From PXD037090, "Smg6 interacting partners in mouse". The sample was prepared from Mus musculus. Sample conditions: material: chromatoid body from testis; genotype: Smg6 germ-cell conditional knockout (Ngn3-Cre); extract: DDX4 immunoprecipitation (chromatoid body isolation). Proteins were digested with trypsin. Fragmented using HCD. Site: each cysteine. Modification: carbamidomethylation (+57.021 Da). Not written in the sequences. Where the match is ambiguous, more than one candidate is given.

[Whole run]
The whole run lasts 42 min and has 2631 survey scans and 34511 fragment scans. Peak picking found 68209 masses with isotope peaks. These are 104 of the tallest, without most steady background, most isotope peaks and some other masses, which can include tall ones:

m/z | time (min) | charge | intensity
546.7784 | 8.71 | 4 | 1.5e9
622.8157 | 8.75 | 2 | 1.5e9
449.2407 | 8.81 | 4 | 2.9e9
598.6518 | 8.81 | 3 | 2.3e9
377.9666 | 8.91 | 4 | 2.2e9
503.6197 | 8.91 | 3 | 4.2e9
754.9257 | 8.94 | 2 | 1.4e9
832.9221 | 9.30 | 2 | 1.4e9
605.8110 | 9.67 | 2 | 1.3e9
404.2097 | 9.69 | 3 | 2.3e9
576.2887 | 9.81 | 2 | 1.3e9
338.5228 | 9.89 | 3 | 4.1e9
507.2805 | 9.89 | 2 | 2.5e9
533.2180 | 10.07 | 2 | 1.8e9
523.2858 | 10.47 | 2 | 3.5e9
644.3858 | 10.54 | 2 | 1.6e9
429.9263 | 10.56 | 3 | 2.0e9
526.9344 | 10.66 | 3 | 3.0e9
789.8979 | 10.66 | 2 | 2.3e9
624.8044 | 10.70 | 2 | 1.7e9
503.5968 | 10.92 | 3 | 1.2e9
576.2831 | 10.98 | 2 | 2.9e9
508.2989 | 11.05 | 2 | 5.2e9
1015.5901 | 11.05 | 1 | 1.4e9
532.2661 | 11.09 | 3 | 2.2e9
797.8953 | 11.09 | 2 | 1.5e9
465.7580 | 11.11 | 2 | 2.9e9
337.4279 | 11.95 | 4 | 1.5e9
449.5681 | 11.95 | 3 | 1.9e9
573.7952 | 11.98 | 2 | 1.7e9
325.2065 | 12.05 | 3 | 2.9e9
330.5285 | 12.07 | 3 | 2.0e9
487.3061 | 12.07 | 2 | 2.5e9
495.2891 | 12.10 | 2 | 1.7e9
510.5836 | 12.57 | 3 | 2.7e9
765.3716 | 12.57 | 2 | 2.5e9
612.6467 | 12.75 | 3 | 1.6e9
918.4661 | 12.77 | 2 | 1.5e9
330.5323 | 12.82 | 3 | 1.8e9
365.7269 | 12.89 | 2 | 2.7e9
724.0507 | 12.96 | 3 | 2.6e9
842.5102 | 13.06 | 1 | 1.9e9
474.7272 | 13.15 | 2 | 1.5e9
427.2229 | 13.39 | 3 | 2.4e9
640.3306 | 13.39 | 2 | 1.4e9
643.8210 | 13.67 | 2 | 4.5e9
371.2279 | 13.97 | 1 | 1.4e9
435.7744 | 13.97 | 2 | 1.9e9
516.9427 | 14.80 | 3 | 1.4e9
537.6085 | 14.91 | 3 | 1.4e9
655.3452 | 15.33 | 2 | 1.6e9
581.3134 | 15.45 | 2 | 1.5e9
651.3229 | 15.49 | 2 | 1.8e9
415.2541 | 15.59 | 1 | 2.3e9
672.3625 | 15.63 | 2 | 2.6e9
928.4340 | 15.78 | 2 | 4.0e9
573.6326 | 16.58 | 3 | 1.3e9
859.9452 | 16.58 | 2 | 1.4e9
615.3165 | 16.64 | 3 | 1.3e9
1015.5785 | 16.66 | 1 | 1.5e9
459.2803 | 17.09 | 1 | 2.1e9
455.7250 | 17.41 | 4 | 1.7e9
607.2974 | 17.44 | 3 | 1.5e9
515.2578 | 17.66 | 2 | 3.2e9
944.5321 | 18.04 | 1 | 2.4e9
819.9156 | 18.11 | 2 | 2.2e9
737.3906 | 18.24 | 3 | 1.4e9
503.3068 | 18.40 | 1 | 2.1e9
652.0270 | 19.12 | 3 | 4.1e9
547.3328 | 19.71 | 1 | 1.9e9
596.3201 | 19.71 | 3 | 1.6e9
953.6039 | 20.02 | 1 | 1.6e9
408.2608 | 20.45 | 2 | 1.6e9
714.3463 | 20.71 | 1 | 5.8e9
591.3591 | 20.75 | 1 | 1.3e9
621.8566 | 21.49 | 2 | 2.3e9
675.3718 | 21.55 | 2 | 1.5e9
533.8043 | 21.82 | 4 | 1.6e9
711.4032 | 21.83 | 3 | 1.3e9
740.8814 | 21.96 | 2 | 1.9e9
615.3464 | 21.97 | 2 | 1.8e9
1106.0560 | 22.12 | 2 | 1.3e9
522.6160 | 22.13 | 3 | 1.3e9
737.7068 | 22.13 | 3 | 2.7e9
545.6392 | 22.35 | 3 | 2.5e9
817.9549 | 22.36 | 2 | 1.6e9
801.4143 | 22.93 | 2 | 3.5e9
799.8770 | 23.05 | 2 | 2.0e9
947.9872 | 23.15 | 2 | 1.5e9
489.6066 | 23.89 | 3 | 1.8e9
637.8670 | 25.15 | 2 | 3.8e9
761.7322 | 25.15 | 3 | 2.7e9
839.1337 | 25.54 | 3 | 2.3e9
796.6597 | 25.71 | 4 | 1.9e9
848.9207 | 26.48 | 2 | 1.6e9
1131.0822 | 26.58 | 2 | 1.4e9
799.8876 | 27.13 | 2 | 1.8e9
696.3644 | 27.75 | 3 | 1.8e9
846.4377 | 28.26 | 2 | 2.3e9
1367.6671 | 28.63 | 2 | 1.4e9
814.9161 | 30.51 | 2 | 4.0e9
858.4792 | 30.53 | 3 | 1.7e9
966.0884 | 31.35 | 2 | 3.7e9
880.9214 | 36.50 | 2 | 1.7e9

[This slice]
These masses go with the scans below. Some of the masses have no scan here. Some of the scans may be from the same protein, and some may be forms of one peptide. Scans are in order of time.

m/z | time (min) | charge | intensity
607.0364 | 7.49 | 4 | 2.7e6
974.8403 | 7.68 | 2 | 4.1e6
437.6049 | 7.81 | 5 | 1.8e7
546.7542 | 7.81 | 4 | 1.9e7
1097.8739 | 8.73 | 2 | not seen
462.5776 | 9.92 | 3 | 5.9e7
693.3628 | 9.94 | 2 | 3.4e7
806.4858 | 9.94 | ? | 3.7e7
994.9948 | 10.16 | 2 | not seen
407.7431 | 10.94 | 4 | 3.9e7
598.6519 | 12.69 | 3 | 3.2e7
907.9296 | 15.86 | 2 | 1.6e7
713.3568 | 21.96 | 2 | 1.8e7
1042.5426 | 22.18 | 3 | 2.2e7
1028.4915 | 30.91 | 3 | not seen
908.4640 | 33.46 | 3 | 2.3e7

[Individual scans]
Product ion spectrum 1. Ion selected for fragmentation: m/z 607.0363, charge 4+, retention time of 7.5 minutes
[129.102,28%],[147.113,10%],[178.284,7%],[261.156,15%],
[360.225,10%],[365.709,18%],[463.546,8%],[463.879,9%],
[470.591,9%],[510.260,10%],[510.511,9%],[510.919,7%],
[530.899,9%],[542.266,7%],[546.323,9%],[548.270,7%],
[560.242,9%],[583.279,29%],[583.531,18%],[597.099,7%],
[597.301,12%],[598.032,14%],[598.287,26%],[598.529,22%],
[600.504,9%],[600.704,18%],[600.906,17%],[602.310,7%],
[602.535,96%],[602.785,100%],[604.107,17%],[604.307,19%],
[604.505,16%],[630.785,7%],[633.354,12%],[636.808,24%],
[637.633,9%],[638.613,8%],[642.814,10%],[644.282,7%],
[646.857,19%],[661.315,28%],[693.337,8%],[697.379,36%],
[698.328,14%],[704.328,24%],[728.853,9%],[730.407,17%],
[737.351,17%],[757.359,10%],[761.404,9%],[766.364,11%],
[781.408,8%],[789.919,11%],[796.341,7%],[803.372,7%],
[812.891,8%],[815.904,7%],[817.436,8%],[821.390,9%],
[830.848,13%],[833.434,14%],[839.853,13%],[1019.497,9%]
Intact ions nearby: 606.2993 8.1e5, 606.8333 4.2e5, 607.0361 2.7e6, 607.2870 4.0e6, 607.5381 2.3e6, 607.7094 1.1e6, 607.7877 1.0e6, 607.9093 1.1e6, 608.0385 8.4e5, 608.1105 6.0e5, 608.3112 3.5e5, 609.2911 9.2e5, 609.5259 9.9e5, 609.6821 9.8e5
Identified fragments: y1-H2O (129.102) | y1 (147.113) | y2 (261.156) | y3 (360.225) | y7^2 (365.709) | y10^2 (510.260) | y5 (546.323) | precursor-H2O^4 (602.535) | precursor-NH3^4 (602.785) | b12-H2O^2 (630.785) | y6 (633.354) | y18^3 (637.633) | y12^2 (642.814) | y19^3 (661.315) | y20^3 (704.328) | y7 (730.407) | y21^3 (737.351) | y22^3 (766.364) | b15-NH3^2 (796.341) | y8 (817.436) | b16-NH3^2 (839.853) | y10 (1019.497)
Suggested sequence: QSVEASGHHAHHQSDSPSSVVNK 99%
Protein: DDB1 and CUL4 associated factor 6 (Dcaf6, A0A0A6YVW2)

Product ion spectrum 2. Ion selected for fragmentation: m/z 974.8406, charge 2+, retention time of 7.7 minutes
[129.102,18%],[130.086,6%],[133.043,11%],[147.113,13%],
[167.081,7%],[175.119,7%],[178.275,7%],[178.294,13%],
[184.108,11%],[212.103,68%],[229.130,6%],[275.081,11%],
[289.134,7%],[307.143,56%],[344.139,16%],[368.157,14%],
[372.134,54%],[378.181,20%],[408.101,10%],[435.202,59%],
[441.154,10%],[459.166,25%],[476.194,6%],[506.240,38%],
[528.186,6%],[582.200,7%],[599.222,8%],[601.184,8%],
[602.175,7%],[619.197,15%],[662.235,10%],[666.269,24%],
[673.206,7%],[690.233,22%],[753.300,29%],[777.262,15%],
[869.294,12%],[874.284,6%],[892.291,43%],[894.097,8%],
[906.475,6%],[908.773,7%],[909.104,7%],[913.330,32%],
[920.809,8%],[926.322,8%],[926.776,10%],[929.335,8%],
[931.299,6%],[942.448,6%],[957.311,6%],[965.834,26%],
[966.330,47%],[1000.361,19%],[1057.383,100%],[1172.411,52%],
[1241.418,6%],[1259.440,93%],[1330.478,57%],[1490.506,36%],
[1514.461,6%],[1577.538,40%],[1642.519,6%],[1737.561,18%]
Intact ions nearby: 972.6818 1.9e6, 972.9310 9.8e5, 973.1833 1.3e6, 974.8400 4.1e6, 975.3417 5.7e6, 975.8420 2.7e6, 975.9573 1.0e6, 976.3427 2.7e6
Identified fragments: y1-H2O (129.102) | y1-NH3 (130.086) | imm C(cam) (133.043) | y1 (147.113) | a2 (184.108) | b2 (212.103) | internal-NC (275.081) | y2-H2O (289.134) | y2 (307.143) | a3 (344.139) | b3 (372.134) | y3 (378.181) | internal-CSC (408.101) | y4 (435.202) | b4-H2O (441.154) | b4 (459.166) | y5 (506.240) | b5-H2O (601.184) | b5-NH3 (602.175) | b5 (619.197) | a6 (662.235) | y6 (666.269) | b6-NH3 (673.206) | b6 (690.233) | y7 (753.300) | b7 (777.262) | y16^2 (869.294) | b8-H2O (874.284) | b8 (892.291) | y8 (913.330) | y17^2 (926.322) | b9-H2O (931.299) | precursor-H2O^2 (965.834) | precursor-NH3^2 (966.330) | y9 (1000.361) | y10 (1057.383) | y11 (1172.411) | y12-H2O (1241.418) | y12 (1259.440) | y13 (1330.478) | y14 (1490.506) | b14 (1514.461) | y15 (1577.538) | b16 (1642.519) | y16 (1737.561)
Suggested sequence: PNCSCASDGSCSCAGACK 99%
Protein: Metallothionein-2 (Mt2, P02798)

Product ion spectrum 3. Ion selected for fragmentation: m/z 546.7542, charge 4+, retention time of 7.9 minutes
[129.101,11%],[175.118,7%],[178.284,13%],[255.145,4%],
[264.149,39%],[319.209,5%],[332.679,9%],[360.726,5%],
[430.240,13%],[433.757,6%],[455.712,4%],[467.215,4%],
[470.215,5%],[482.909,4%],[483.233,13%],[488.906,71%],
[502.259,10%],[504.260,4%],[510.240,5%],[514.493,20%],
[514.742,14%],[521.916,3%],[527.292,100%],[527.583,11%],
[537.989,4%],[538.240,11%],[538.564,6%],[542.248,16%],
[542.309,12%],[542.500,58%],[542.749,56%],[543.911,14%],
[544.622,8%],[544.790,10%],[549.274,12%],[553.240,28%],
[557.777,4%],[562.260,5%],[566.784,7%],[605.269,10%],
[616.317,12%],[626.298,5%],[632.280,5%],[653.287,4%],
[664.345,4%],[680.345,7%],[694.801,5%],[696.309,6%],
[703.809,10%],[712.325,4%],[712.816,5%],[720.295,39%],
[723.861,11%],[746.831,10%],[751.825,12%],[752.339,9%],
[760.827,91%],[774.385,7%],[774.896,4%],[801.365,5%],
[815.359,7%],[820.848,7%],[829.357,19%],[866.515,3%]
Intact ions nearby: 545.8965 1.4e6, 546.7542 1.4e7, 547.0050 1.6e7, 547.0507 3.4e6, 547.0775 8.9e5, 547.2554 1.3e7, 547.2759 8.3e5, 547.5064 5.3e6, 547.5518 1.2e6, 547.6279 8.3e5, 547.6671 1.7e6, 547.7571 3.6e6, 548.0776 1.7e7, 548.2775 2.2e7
Identified fragments: y1 (175.118) | y2-NH3 (255.145) | y5^2 (264.149) | y6^2 (332.679) | y4 (430.240) | b8^2 (467.215) | y16^3 (488.906) | y21^4 (514.493) | y21^4 13C (514.742) | y5 (527.292) | precursor-H2O^4 (542.248) | precursor-NH3^4 (542.500) | precursor-NH3^4 13C (542.749) | b17^3 (553.240) | b5 (605.269) | y14^2 (626.298) | b14^2 (653.287) | y6 (664.345) | b15-H2O^2 (694.801) | b15^2 (703.809) | b6 (720.295) | y16-H2O^2 (723.861) | b16-H2O^2 (751.825) | b16^2 (760.827) | b17-NH3^2 (820.848) | b17^2 (829.357)
Suggested sequence: EFRGDDGRGGGSGGTNHPSAPR 90%
Protein: Protein PRRC2A (Prrc2a, Q7TSC1)

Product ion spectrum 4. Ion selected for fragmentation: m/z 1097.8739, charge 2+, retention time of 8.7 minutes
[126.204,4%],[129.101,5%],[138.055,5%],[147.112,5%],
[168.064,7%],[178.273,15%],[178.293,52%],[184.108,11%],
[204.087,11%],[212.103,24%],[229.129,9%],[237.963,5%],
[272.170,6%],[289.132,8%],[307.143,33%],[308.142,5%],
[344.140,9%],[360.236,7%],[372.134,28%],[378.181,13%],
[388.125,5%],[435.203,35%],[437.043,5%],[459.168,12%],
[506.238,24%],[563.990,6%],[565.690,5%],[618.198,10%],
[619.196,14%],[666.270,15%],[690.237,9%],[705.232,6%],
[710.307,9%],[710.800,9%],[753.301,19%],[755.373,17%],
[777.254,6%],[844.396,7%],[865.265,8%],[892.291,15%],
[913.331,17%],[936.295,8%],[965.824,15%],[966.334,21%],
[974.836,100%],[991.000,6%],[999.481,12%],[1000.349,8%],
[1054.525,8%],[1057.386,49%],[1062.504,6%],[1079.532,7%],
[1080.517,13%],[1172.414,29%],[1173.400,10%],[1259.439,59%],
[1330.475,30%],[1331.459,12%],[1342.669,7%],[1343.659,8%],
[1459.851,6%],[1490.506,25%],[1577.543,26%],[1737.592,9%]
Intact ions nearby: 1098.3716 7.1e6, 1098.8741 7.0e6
Against scan 2, the neutral mass is about 246.07 Da heavier. Recurring here: that scan's y9, y10, y11, y12, y13, y14, y15 and y16. Moved by the same mass: scan 2's b3 to 618.198 (b5 here), b4 to 705.232 (b6 here), b5 to 865.265 (b7 here), b6 to 936.295 (b8 here).
Identified fragments: y1-H2O (129.101) | y1 (147.112) | internal-PN-CO (184.108) | internal-PN (212.103) | y2-H2O (289.132) | y2 (307.143) | internal-PNC (372.134) | y3 (378.181) | y4 (435.203) | internal-PNCS (459.168) | y5 (506.238) | b5 (618.198) | internal-PNCSC (619.196) | y6 (666.270) | b6 (705.232) | y7 (753.301) | b7 (865.265) | y8 (913.331) | b8 (936.295) | y18-H2O^2 (965.824) | y18-NH3^2 (966.334) | y18^2 (974.836) | y9 (1000.349) | y10 (1057.386) | y11 (1172.414) | y12 (1259.439) | y13 (1330.475) | y14 (1490.506) | y15 (1577.543) | y16 (1737.592)
Suggested sequence: MDPNCSCASDGSCSCAGACK 99%
Protein: Metallothionein-2 (Mt2, P02798)

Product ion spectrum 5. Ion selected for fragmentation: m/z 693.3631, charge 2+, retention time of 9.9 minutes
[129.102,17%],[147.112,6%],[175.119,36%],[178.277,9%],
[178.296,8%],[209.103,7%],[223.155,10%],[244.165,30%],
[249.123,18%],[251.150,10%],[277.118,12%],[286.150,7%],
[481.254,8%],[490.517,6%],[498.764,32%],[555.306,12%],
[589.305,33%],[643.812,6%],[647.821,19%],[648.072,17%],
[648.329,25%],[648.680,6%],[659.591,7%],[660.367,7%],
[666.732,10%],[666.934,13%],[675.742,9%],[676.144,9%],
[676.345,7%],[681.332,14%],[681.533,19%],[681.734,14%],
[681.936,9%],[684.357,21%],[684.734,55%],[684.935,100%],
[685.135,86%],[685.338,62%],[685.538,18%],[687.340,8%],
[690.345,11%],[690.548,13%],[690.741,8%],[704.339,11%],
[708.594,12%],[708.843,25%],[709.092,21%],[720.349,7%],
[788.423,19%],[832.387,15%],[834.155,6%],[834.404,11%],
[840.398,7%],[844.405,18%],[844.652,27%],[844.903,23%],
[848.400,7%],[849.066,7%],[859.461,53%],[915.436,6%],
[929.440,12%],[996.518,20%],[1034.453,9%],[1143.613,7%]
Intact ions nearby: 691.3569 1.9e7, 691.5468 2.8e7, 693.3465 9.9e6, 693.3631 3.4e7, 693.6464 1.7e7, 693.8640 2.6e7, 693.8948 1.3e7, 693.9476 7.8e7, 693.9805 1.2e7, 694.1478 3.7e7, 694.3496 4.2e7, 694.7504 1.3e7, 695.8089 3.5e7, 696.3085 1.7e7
Identified fragments: y1 (175.119) | a2 (249.123) | b2 (277.118) | y8^2 (498.764) | y9^2 (555.306) | y5 (660.367) | precursor-H2O^2 (684.357) | y6 (788.423) | y7 (859.461) | y8 (996.518)
Suggested sequence: EFLHAQEEVKR 99%
Protein: 26S proteasome regulatory subunit 6B (Psmc4, P54775)

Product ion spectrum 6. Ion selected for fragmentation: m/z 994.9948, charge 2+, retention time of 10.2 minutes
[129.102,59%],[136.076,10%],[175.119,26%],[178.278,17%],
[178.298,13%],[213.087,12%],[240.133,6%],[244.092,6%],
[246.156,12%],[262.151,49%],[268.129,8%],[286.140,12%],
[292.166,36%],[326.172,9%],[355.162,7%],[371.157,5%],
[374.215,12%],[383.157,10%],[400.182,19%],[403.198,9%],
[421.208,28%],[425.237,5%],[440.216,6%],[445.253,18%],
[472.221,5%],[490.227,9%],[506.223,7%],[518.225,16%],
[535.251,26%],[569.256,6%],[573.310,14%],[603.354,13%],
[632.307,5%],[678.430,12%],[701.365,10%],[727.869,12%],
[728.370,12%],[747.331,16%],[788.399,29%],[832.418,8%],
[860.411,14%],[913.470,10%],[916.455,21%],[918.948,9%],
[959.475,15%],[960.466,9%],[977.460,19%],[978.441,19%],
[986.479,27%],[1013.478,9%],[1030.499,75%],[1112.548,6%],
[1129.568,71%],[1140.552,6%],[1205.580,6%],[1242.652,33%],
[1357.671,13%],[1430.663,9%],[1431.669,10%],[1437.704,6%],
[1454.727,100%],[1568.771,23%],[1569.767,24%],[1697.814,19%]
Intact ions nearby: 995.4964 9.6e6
Identified fragments: imm Y (136.076) | y1 (175.119) | internal-PD (213.087) | internal-EN (244.092) | y2 (246.156) | b2 (292.166) | internal-PDI (326.172) | y3 (374.215) | b3-H2O (403.198) | b3 (421.208) | internal-PDIV (425.237) | internal-NPDI (440.216) | y4 (445.253) | b4-NH3 (518.225) | b4 (535.251) | y5 (573.310) | b5 (632.307) | y6 (701.365) | y13^2 (727.869) | y13^2 13C (728.370) | b6 (747.331) | y7 (788.399) | a7 (832.418) | b7 (860.411) | y16^2 (913.470) | y8 (916.455) | b8 (959.475) | precursor-NH3^2 (986.479) | y9-NH3 (1013.478) | y9 (1030.499) | y10-NH3 (1112.548) | y10 (1129.568) | y11 (1242.652) | y12 (1357.671) | y13-NH3 (1437.704) | y13 (1454.727) | y14 (1568.771) | y14 13C (1569.767) | y15 (1697.814)
Suggested sequence: YKENPDIVNQSQQAQAR 99%
Protein: E3 ubiquitin-protein ligase ARIH2 (Arih2, Q9Z1K6)

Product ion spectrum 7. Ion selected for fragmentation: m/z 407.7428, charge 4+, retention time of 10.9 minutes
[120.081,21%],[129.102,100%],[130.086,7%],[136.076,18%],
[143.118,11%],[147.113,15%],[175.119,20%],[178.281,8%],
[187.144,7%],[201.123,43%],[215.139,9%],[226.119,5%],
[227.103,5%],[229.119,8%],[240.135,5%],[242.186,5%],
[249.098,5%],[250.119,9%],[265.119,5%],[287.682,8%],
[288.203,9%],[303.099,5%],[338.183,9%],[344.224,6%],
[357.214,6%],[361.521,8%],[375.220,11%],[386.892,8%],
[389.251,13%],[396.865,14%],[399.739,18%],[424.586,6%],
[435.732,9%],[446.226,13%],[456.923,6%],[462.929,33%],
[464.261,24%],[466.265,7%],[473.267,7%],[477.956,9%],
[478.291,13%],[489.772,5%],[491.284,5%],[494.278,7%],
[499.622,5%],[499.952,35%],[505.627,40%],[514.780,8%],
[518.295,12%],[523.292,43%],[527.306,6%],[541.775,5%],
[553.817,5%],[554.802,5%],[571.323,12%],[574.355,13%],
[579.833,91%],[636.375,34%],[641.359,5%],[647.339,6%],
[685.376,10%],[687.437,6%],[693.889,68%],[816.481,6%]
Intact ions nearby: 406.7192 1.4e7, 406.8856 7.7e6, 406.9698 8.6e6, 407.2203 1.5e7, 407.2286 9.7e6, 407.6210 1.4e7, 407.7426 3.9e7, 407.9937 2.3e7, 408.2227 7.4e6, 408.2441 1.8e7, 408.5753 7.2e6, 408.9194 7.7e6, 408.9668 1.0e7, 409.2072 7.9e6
Identified fragments: y1-H2O (129.102) | y1-NH3 (130.086) | a1 (143.118) | y1 (147.113) | y2-H2O (242.186) | y7^2 (399.739) | b13^3 (456.923) | b4 (466.265) | b5 (523.292)
Suggested sequence: [+42.0106]-KPPTGPLPPSKEPLK 20%; else K[+42.0106]PPTGPLPPSKEPLK 10%; else other 70%
Protein: Protein PRRC2A (Prrc2a, Q7TSC1), if the peptide is right

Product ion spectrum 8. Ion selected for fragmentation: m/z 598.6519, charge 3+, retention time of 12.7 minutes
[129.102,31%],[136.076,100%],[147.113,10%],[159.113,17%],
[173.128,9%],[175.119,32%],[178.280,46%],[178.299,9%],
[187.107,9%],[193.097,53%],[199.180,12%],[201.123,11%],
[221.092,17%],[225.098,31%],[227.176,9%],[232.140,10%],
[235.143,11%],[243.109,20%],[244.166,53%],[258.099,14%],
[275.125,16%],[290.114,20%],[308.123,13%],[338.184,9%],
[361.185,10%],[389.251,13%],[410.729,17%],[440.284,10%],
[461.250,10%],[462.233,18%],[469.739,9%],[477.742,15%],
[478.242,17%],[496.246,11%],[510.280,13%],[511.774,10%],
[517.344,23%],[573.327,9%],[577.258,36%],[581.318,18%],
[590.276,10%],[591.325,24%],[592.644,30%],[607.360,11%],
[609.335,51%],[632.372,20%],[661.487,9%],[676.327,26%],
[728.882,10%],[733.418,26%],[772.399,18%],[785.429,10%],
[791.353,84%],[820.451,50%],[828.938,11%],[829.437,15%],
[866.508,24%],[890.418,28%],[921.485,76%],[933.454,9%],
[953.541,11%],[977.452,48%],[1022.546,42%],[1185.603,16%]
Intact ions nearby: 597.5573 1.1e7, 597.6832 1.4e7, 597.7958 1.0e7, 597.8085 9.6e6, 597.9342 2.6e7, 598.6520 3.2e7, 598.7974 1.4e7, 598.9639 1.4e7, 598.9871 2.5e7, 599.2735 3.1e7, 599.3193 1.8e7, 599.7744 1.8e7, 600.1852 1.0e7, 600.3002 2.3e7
Identified fragments: imm Y (136.076) | internal-SL-CO (173.128) | y1 (175.119) | internal-SL (201.123) | b2 (225.098) | b3 (338.184) | y3 (389.251) | y7^2 (410.729) | y8^2 (461.250) | b5-H2O (478.242) | b5 (496.246) | y9^2 (511.774) | y4 (517.344) | b6-H2O (591.325) | precursor-H2O^3 (592.644) | b6 (609.335) | y5 (632.372) | y13^2 (728.882) | y6 (733.418) | b7 (772.399) | y14^2 (785.429) | y7 (820.451) | y15^2 (828.938) | y15^2 13C (829.437) | y8 (921.485) | y9 (1022.546) | y10 (1185.603)
Suggested sequence: HSLGTLYTTSTDKTIR 99%
Protein: F-box/WD repeat-containing protein 9 (Fbxw9, F8VPX2)

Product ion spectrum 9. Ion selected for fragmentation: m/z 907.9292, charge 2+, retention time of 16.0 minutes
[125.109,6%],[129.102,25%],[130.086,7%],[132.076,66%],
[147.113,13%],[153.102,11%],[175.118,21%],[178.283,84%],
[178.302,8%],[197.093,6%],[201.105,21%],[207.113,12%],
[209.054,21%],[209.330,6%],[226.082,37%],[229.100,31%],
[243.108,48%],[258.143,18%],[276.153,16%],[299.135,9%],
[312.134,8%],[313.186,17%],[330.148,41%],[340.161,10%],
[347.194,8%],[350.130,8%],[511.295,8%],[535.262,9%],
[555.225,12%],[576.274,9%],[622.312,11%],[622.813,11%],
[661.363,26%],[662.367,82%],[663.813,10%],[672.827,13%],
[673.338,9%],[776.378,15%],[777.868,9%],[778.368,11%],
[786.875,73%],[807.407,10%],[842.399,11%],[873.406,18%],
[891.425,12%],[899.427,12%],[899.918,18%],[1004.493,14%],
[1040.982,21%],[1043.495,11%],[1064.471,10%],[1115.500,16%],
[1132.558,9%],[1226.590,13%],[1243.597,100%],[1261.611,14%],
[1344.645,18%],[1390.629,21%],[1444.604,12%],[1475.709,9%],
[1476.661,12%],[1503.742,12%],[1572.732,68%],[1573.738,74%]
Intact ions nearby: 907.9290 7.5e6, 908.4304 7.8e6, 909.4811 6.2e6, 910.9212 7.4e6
Identified fragments: y1-H2O (129.102) | y1-NH3 (130.086) | y1 (147.113) | b2-NH3 (226.082) | b2 (243.108) | y2-H2O (258.143) | y2 (276.153) | internal-PMT-H2O (312.134) | internal-PMT (330.148) | b3 (340.161) | b5-NH3 (555.225) | y4 (576.274) | y10^2 (622.312) | y10^2 13C (622.813) | y11-H2O^2 (663.813) | y11^2 (672.827) | y13-H2O^2 (777.868) | y13-NH3^2 (778.368) | y13^2 (786.875) | y14-NH3^2 (842.399) | y10-NH3 (1226.590) | y10 (1243.597) | y11 (1344.645) | y12 (1475.709) | y13 (1572.732) | y13 13C (1573.738)
Suggested sequence: NQPMTPEAVRDNWEK 99%
Protein: Peroxisomal multifunctional enzyme type 2 (Hsd17b4, P51660)

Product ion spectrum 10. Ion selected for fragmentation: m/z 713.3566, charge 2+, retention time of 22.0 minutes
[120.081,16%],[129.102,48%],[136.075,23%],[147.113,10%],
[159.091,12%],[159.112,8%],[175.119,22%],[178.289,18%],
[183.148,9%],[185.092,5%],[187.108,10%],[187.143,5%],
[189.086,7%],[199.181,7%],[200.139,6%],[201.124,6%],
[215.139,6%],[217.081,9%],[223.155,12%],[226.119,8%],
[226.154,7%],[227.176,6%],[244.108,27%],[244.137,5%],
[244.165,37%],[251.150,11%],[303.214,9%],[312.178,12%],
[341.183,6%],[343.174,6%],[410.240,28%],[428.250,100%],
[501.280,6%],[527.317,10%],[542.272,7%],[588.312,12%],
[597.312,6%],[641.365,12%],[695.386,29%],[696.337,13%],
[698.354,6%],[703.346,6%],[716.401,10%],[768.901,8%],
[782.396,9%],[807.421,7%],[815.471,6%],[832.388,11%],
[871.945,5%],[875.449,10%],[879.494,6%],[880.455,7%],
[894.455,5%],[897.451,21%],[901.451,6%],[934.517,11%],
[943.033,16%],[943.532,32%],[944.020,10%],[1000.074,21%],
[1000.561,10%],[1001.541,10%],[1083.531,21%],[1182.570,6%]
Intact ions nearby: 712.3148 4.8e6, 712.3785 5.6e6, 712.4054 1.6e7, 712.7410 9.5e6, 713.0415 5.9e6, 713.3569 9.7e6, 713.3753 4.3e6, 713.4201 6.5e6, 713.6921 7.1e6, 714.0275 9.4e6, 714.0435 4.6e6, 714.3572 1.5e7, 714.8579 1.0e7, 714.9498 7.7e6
Identified fragments: imm W (159.091) | y1 (175.119) | b2 (244.108) | y2 (312.178) | b3 (343.174) | y9^2 (542.272) | b7-H2O (782.396) | y8 (897.451) | y9 (1083.531)
Suggested sequence: GWVWSLAAQDHR 90%
Protein: F-box/WD repeat-containing protein 9 (Fbxw9, F8VPX2)

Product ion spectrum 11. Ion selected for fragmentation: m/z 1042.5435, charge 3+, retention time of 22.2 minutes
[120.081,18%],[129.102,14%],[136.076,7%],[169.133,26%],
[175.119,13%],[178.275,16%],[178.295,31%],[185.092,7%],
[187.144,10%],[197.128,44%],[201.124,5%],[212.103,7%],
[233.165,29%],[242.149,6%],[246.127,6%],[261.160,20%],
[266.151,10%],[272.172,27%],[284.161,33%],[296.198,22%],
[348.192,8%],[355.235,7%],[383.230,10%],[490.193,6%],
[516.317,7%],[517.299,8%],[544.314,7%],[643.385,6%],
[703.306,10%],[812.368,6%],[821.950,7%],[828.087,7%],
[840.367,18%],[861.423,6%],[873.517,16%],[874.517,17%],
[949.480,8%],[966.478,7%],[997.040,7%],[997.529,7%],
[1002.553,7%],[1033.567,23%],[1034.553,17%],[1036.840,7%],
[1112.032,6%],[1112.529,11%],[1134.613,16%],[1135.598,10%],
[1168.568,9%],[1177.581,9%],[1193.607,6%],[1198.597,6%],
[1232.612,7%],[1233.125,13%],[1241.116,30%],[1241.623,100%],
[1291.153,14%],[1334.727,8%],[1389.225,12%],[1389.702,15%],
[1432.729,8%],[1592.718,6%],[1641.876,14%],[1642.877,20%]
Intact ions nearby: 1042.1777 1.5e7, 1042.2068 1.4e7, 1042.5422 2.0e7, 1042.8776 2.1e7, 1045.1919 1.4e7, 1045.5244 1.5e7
Identified fragments: no assignments
Suggested sequence: no confident match

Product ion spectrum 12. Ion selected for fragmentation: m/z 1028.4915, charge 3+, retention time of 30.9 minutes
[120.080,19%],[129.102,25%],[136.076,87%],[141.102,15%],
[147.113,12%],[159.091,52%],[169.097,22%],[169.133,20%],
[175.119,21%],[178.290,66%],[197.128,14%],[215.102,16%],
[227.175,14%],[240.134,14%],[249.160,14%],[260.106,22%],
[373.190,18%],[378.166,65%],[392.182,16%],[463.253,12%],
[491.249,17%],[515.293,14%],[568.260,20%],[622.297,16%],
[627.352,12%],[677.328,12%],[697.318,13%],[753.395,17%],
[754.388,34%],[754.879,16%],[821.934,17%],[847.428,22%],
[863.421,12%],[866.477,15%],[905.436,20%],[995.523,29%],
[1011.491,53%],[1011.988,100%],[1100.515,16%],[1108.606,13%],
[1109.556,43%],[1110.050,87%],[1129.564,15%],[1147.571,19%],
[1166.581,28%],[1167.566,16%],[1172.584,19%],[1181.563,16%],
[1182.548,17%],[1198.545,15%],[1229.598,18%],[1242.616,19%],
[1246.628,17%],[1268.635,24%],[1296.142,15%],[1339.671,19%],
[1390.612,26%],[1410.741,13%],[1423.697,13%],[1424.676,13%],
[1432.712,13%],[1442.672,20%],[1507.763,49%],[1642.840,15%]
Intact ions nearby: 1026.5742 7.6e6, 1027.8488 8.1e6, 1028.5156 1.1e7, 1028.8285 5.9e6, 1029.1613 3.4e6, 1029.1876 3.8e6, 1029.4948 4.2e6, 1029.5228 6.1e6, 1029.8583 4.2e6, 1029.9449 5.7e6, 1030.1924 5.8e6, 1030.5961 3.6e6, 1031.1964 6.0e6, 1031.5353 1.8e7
Identified fragments: imm F (120.080) | imm Y (136.076) | a2 (141.102) | imm W (159.091) | b2 (169.097) | y1 (175.119) | internal-PAA (240.134) | b6 (627.352) | y6 (753.395) | y13^2 (754.388) | y14^2 (847.428) | y7 (866.477) | y8 (995.523) | y9 (1108.606) | y10 (1268.635) | y11 (1339.671) | b12 (1390.612) | y13 (1507.763)
Suggested sequence: APYPVVEEENFDWPAACIELEQHLAR 90%
Protein: F-box/WD repeat-containing protein 9 (Fbxw9, F8VPX2)
Another precursor seems to contribute: VDYIMQLPVPMDAALNKEELLEYEEK, charge 3, m/z 1027.51; its peaks: y1 (147.113) | b2 (215.102) | b3 (378.166) | b4 (491.249) | y4 (568.260) | y11 (1423.697)

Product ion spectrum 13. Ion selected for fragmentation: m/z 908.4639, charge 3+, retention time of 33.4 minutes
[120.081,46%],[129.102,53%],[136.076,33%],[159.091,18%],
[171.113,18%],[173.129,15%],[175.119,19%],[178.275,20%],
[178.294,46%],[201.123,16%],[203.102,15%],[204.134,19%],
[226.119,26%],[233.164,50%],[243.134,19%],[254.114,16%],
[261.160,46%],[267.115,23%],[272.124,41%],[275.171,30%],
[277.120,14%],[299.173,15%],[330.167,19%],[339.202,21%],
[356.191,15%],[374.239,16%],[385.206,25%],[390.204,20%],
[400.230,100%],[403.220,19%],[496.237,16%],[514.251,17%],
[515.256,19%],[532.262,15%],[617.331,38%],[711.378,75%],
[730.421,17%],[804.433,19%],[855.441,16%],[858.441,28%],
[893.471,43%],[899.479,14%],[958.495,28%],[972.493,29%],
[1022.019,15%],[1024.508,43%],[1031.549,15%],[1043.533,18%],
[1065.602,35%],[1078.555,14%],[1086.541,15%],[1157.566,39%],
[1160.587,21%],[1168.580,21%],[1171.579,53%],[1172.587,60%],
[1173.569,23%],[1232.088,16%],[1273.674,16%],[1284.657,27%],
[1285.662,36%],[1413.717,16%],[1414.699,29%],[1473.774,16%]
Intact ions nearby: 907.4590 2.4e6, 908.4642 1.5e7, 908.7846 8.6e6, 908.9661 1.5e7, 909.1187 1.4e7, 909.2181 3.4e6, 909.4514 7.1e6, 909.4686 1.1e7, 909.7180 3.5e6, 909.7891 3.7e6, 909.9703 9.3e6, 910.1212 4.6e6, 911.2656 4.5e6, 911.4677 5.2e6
Identified fragments: imm F (120.081) | imm Y (136.076) | imm W (159.091) | y1 (175.119) | a2 (233.164) | b2 (261.160) | b3 (390.204) | y3 (403.220) | y6 (804.433) | y14^2 (858.441) | y17^2 (1022.019) | y8 (1031.549) | y9 (1160.587) | y20^2 (1232.088) | y10 (1273.674) | y12 (1473.774)
Suggested sequence: LFEYQQAQLEAEIENLSWKVER 90%
Protein: E3 ubiquitin-protein ligase ARIH2 (Arih2, Q9Z1K6)

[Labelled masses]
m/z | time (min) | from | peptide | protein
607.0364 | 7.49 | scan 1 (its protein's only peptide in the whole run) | QSVEASGHHAHHQSDSPSSVVNK | Dcaf6 (rests on one peptide)
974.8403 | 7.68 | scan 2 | PNCSCASDGSCSCAGACK | Mt2
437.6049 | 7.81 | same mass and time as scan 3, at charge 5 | EFRGDDGRGGGSGGTNHPSAPR | Prrc2a
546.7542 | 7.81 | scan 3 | EFRGDDGRGGGSGGTNHPSAPR | Prrc2a
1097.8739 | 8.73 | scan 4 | MDPNCSCASDGSCSCAGACK | Mt2
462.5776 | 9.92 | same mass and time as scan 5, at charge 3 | EFLHAQEEVKR | Psmc4
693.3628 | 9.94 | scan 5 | EFLHAQEEVKR | Psmc4
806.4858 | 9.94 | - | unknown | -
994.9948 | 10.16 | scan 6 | YKENPDIVNQSQQAQAR | Arih2
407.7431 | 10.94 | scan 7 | [+42.0106]-KPPTGPLPPSKEPLK (only a guess) | Prrc2a, if the peptide is right
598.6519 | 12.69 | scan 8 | HSLGTLYTTSTDKTIR | Fbxw9
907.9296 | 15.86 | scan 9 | NQPMTPEAVRDNWEK | Hsd17b4
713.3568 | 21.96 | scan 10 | GWVWSLAAQDHR | Fbxw9
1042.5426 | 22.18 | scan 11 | unknown | -
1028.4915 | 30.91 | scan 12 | APYPVVEEENFDWPAACIELEQHLAR | Fbxw9
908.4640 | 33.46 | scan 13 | LFEYQQAQLEAEIENLSWKVER | Arih2

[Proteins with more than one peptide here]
- Scans 2 and 4: 2 peptides of Metallothionein-2 (Mt2, P02798). These scans cover residues 1-20 of its 61 residues.
- Scans 6 and 13: 2 peptides of E3 ubiquitin-protein ligase ARIH2 (Arih2, Q9Z1K6). These scans cover residues 342-358 and 441-462 of its 492 residues.
- Scans 8, 10 and 12: 3 peptides of F-box/WD repeat-containing protein 9 (Fbxw9, F8VPX2). These scans cover residues 130-155, 227-238 and 397-412 of its 458 residues.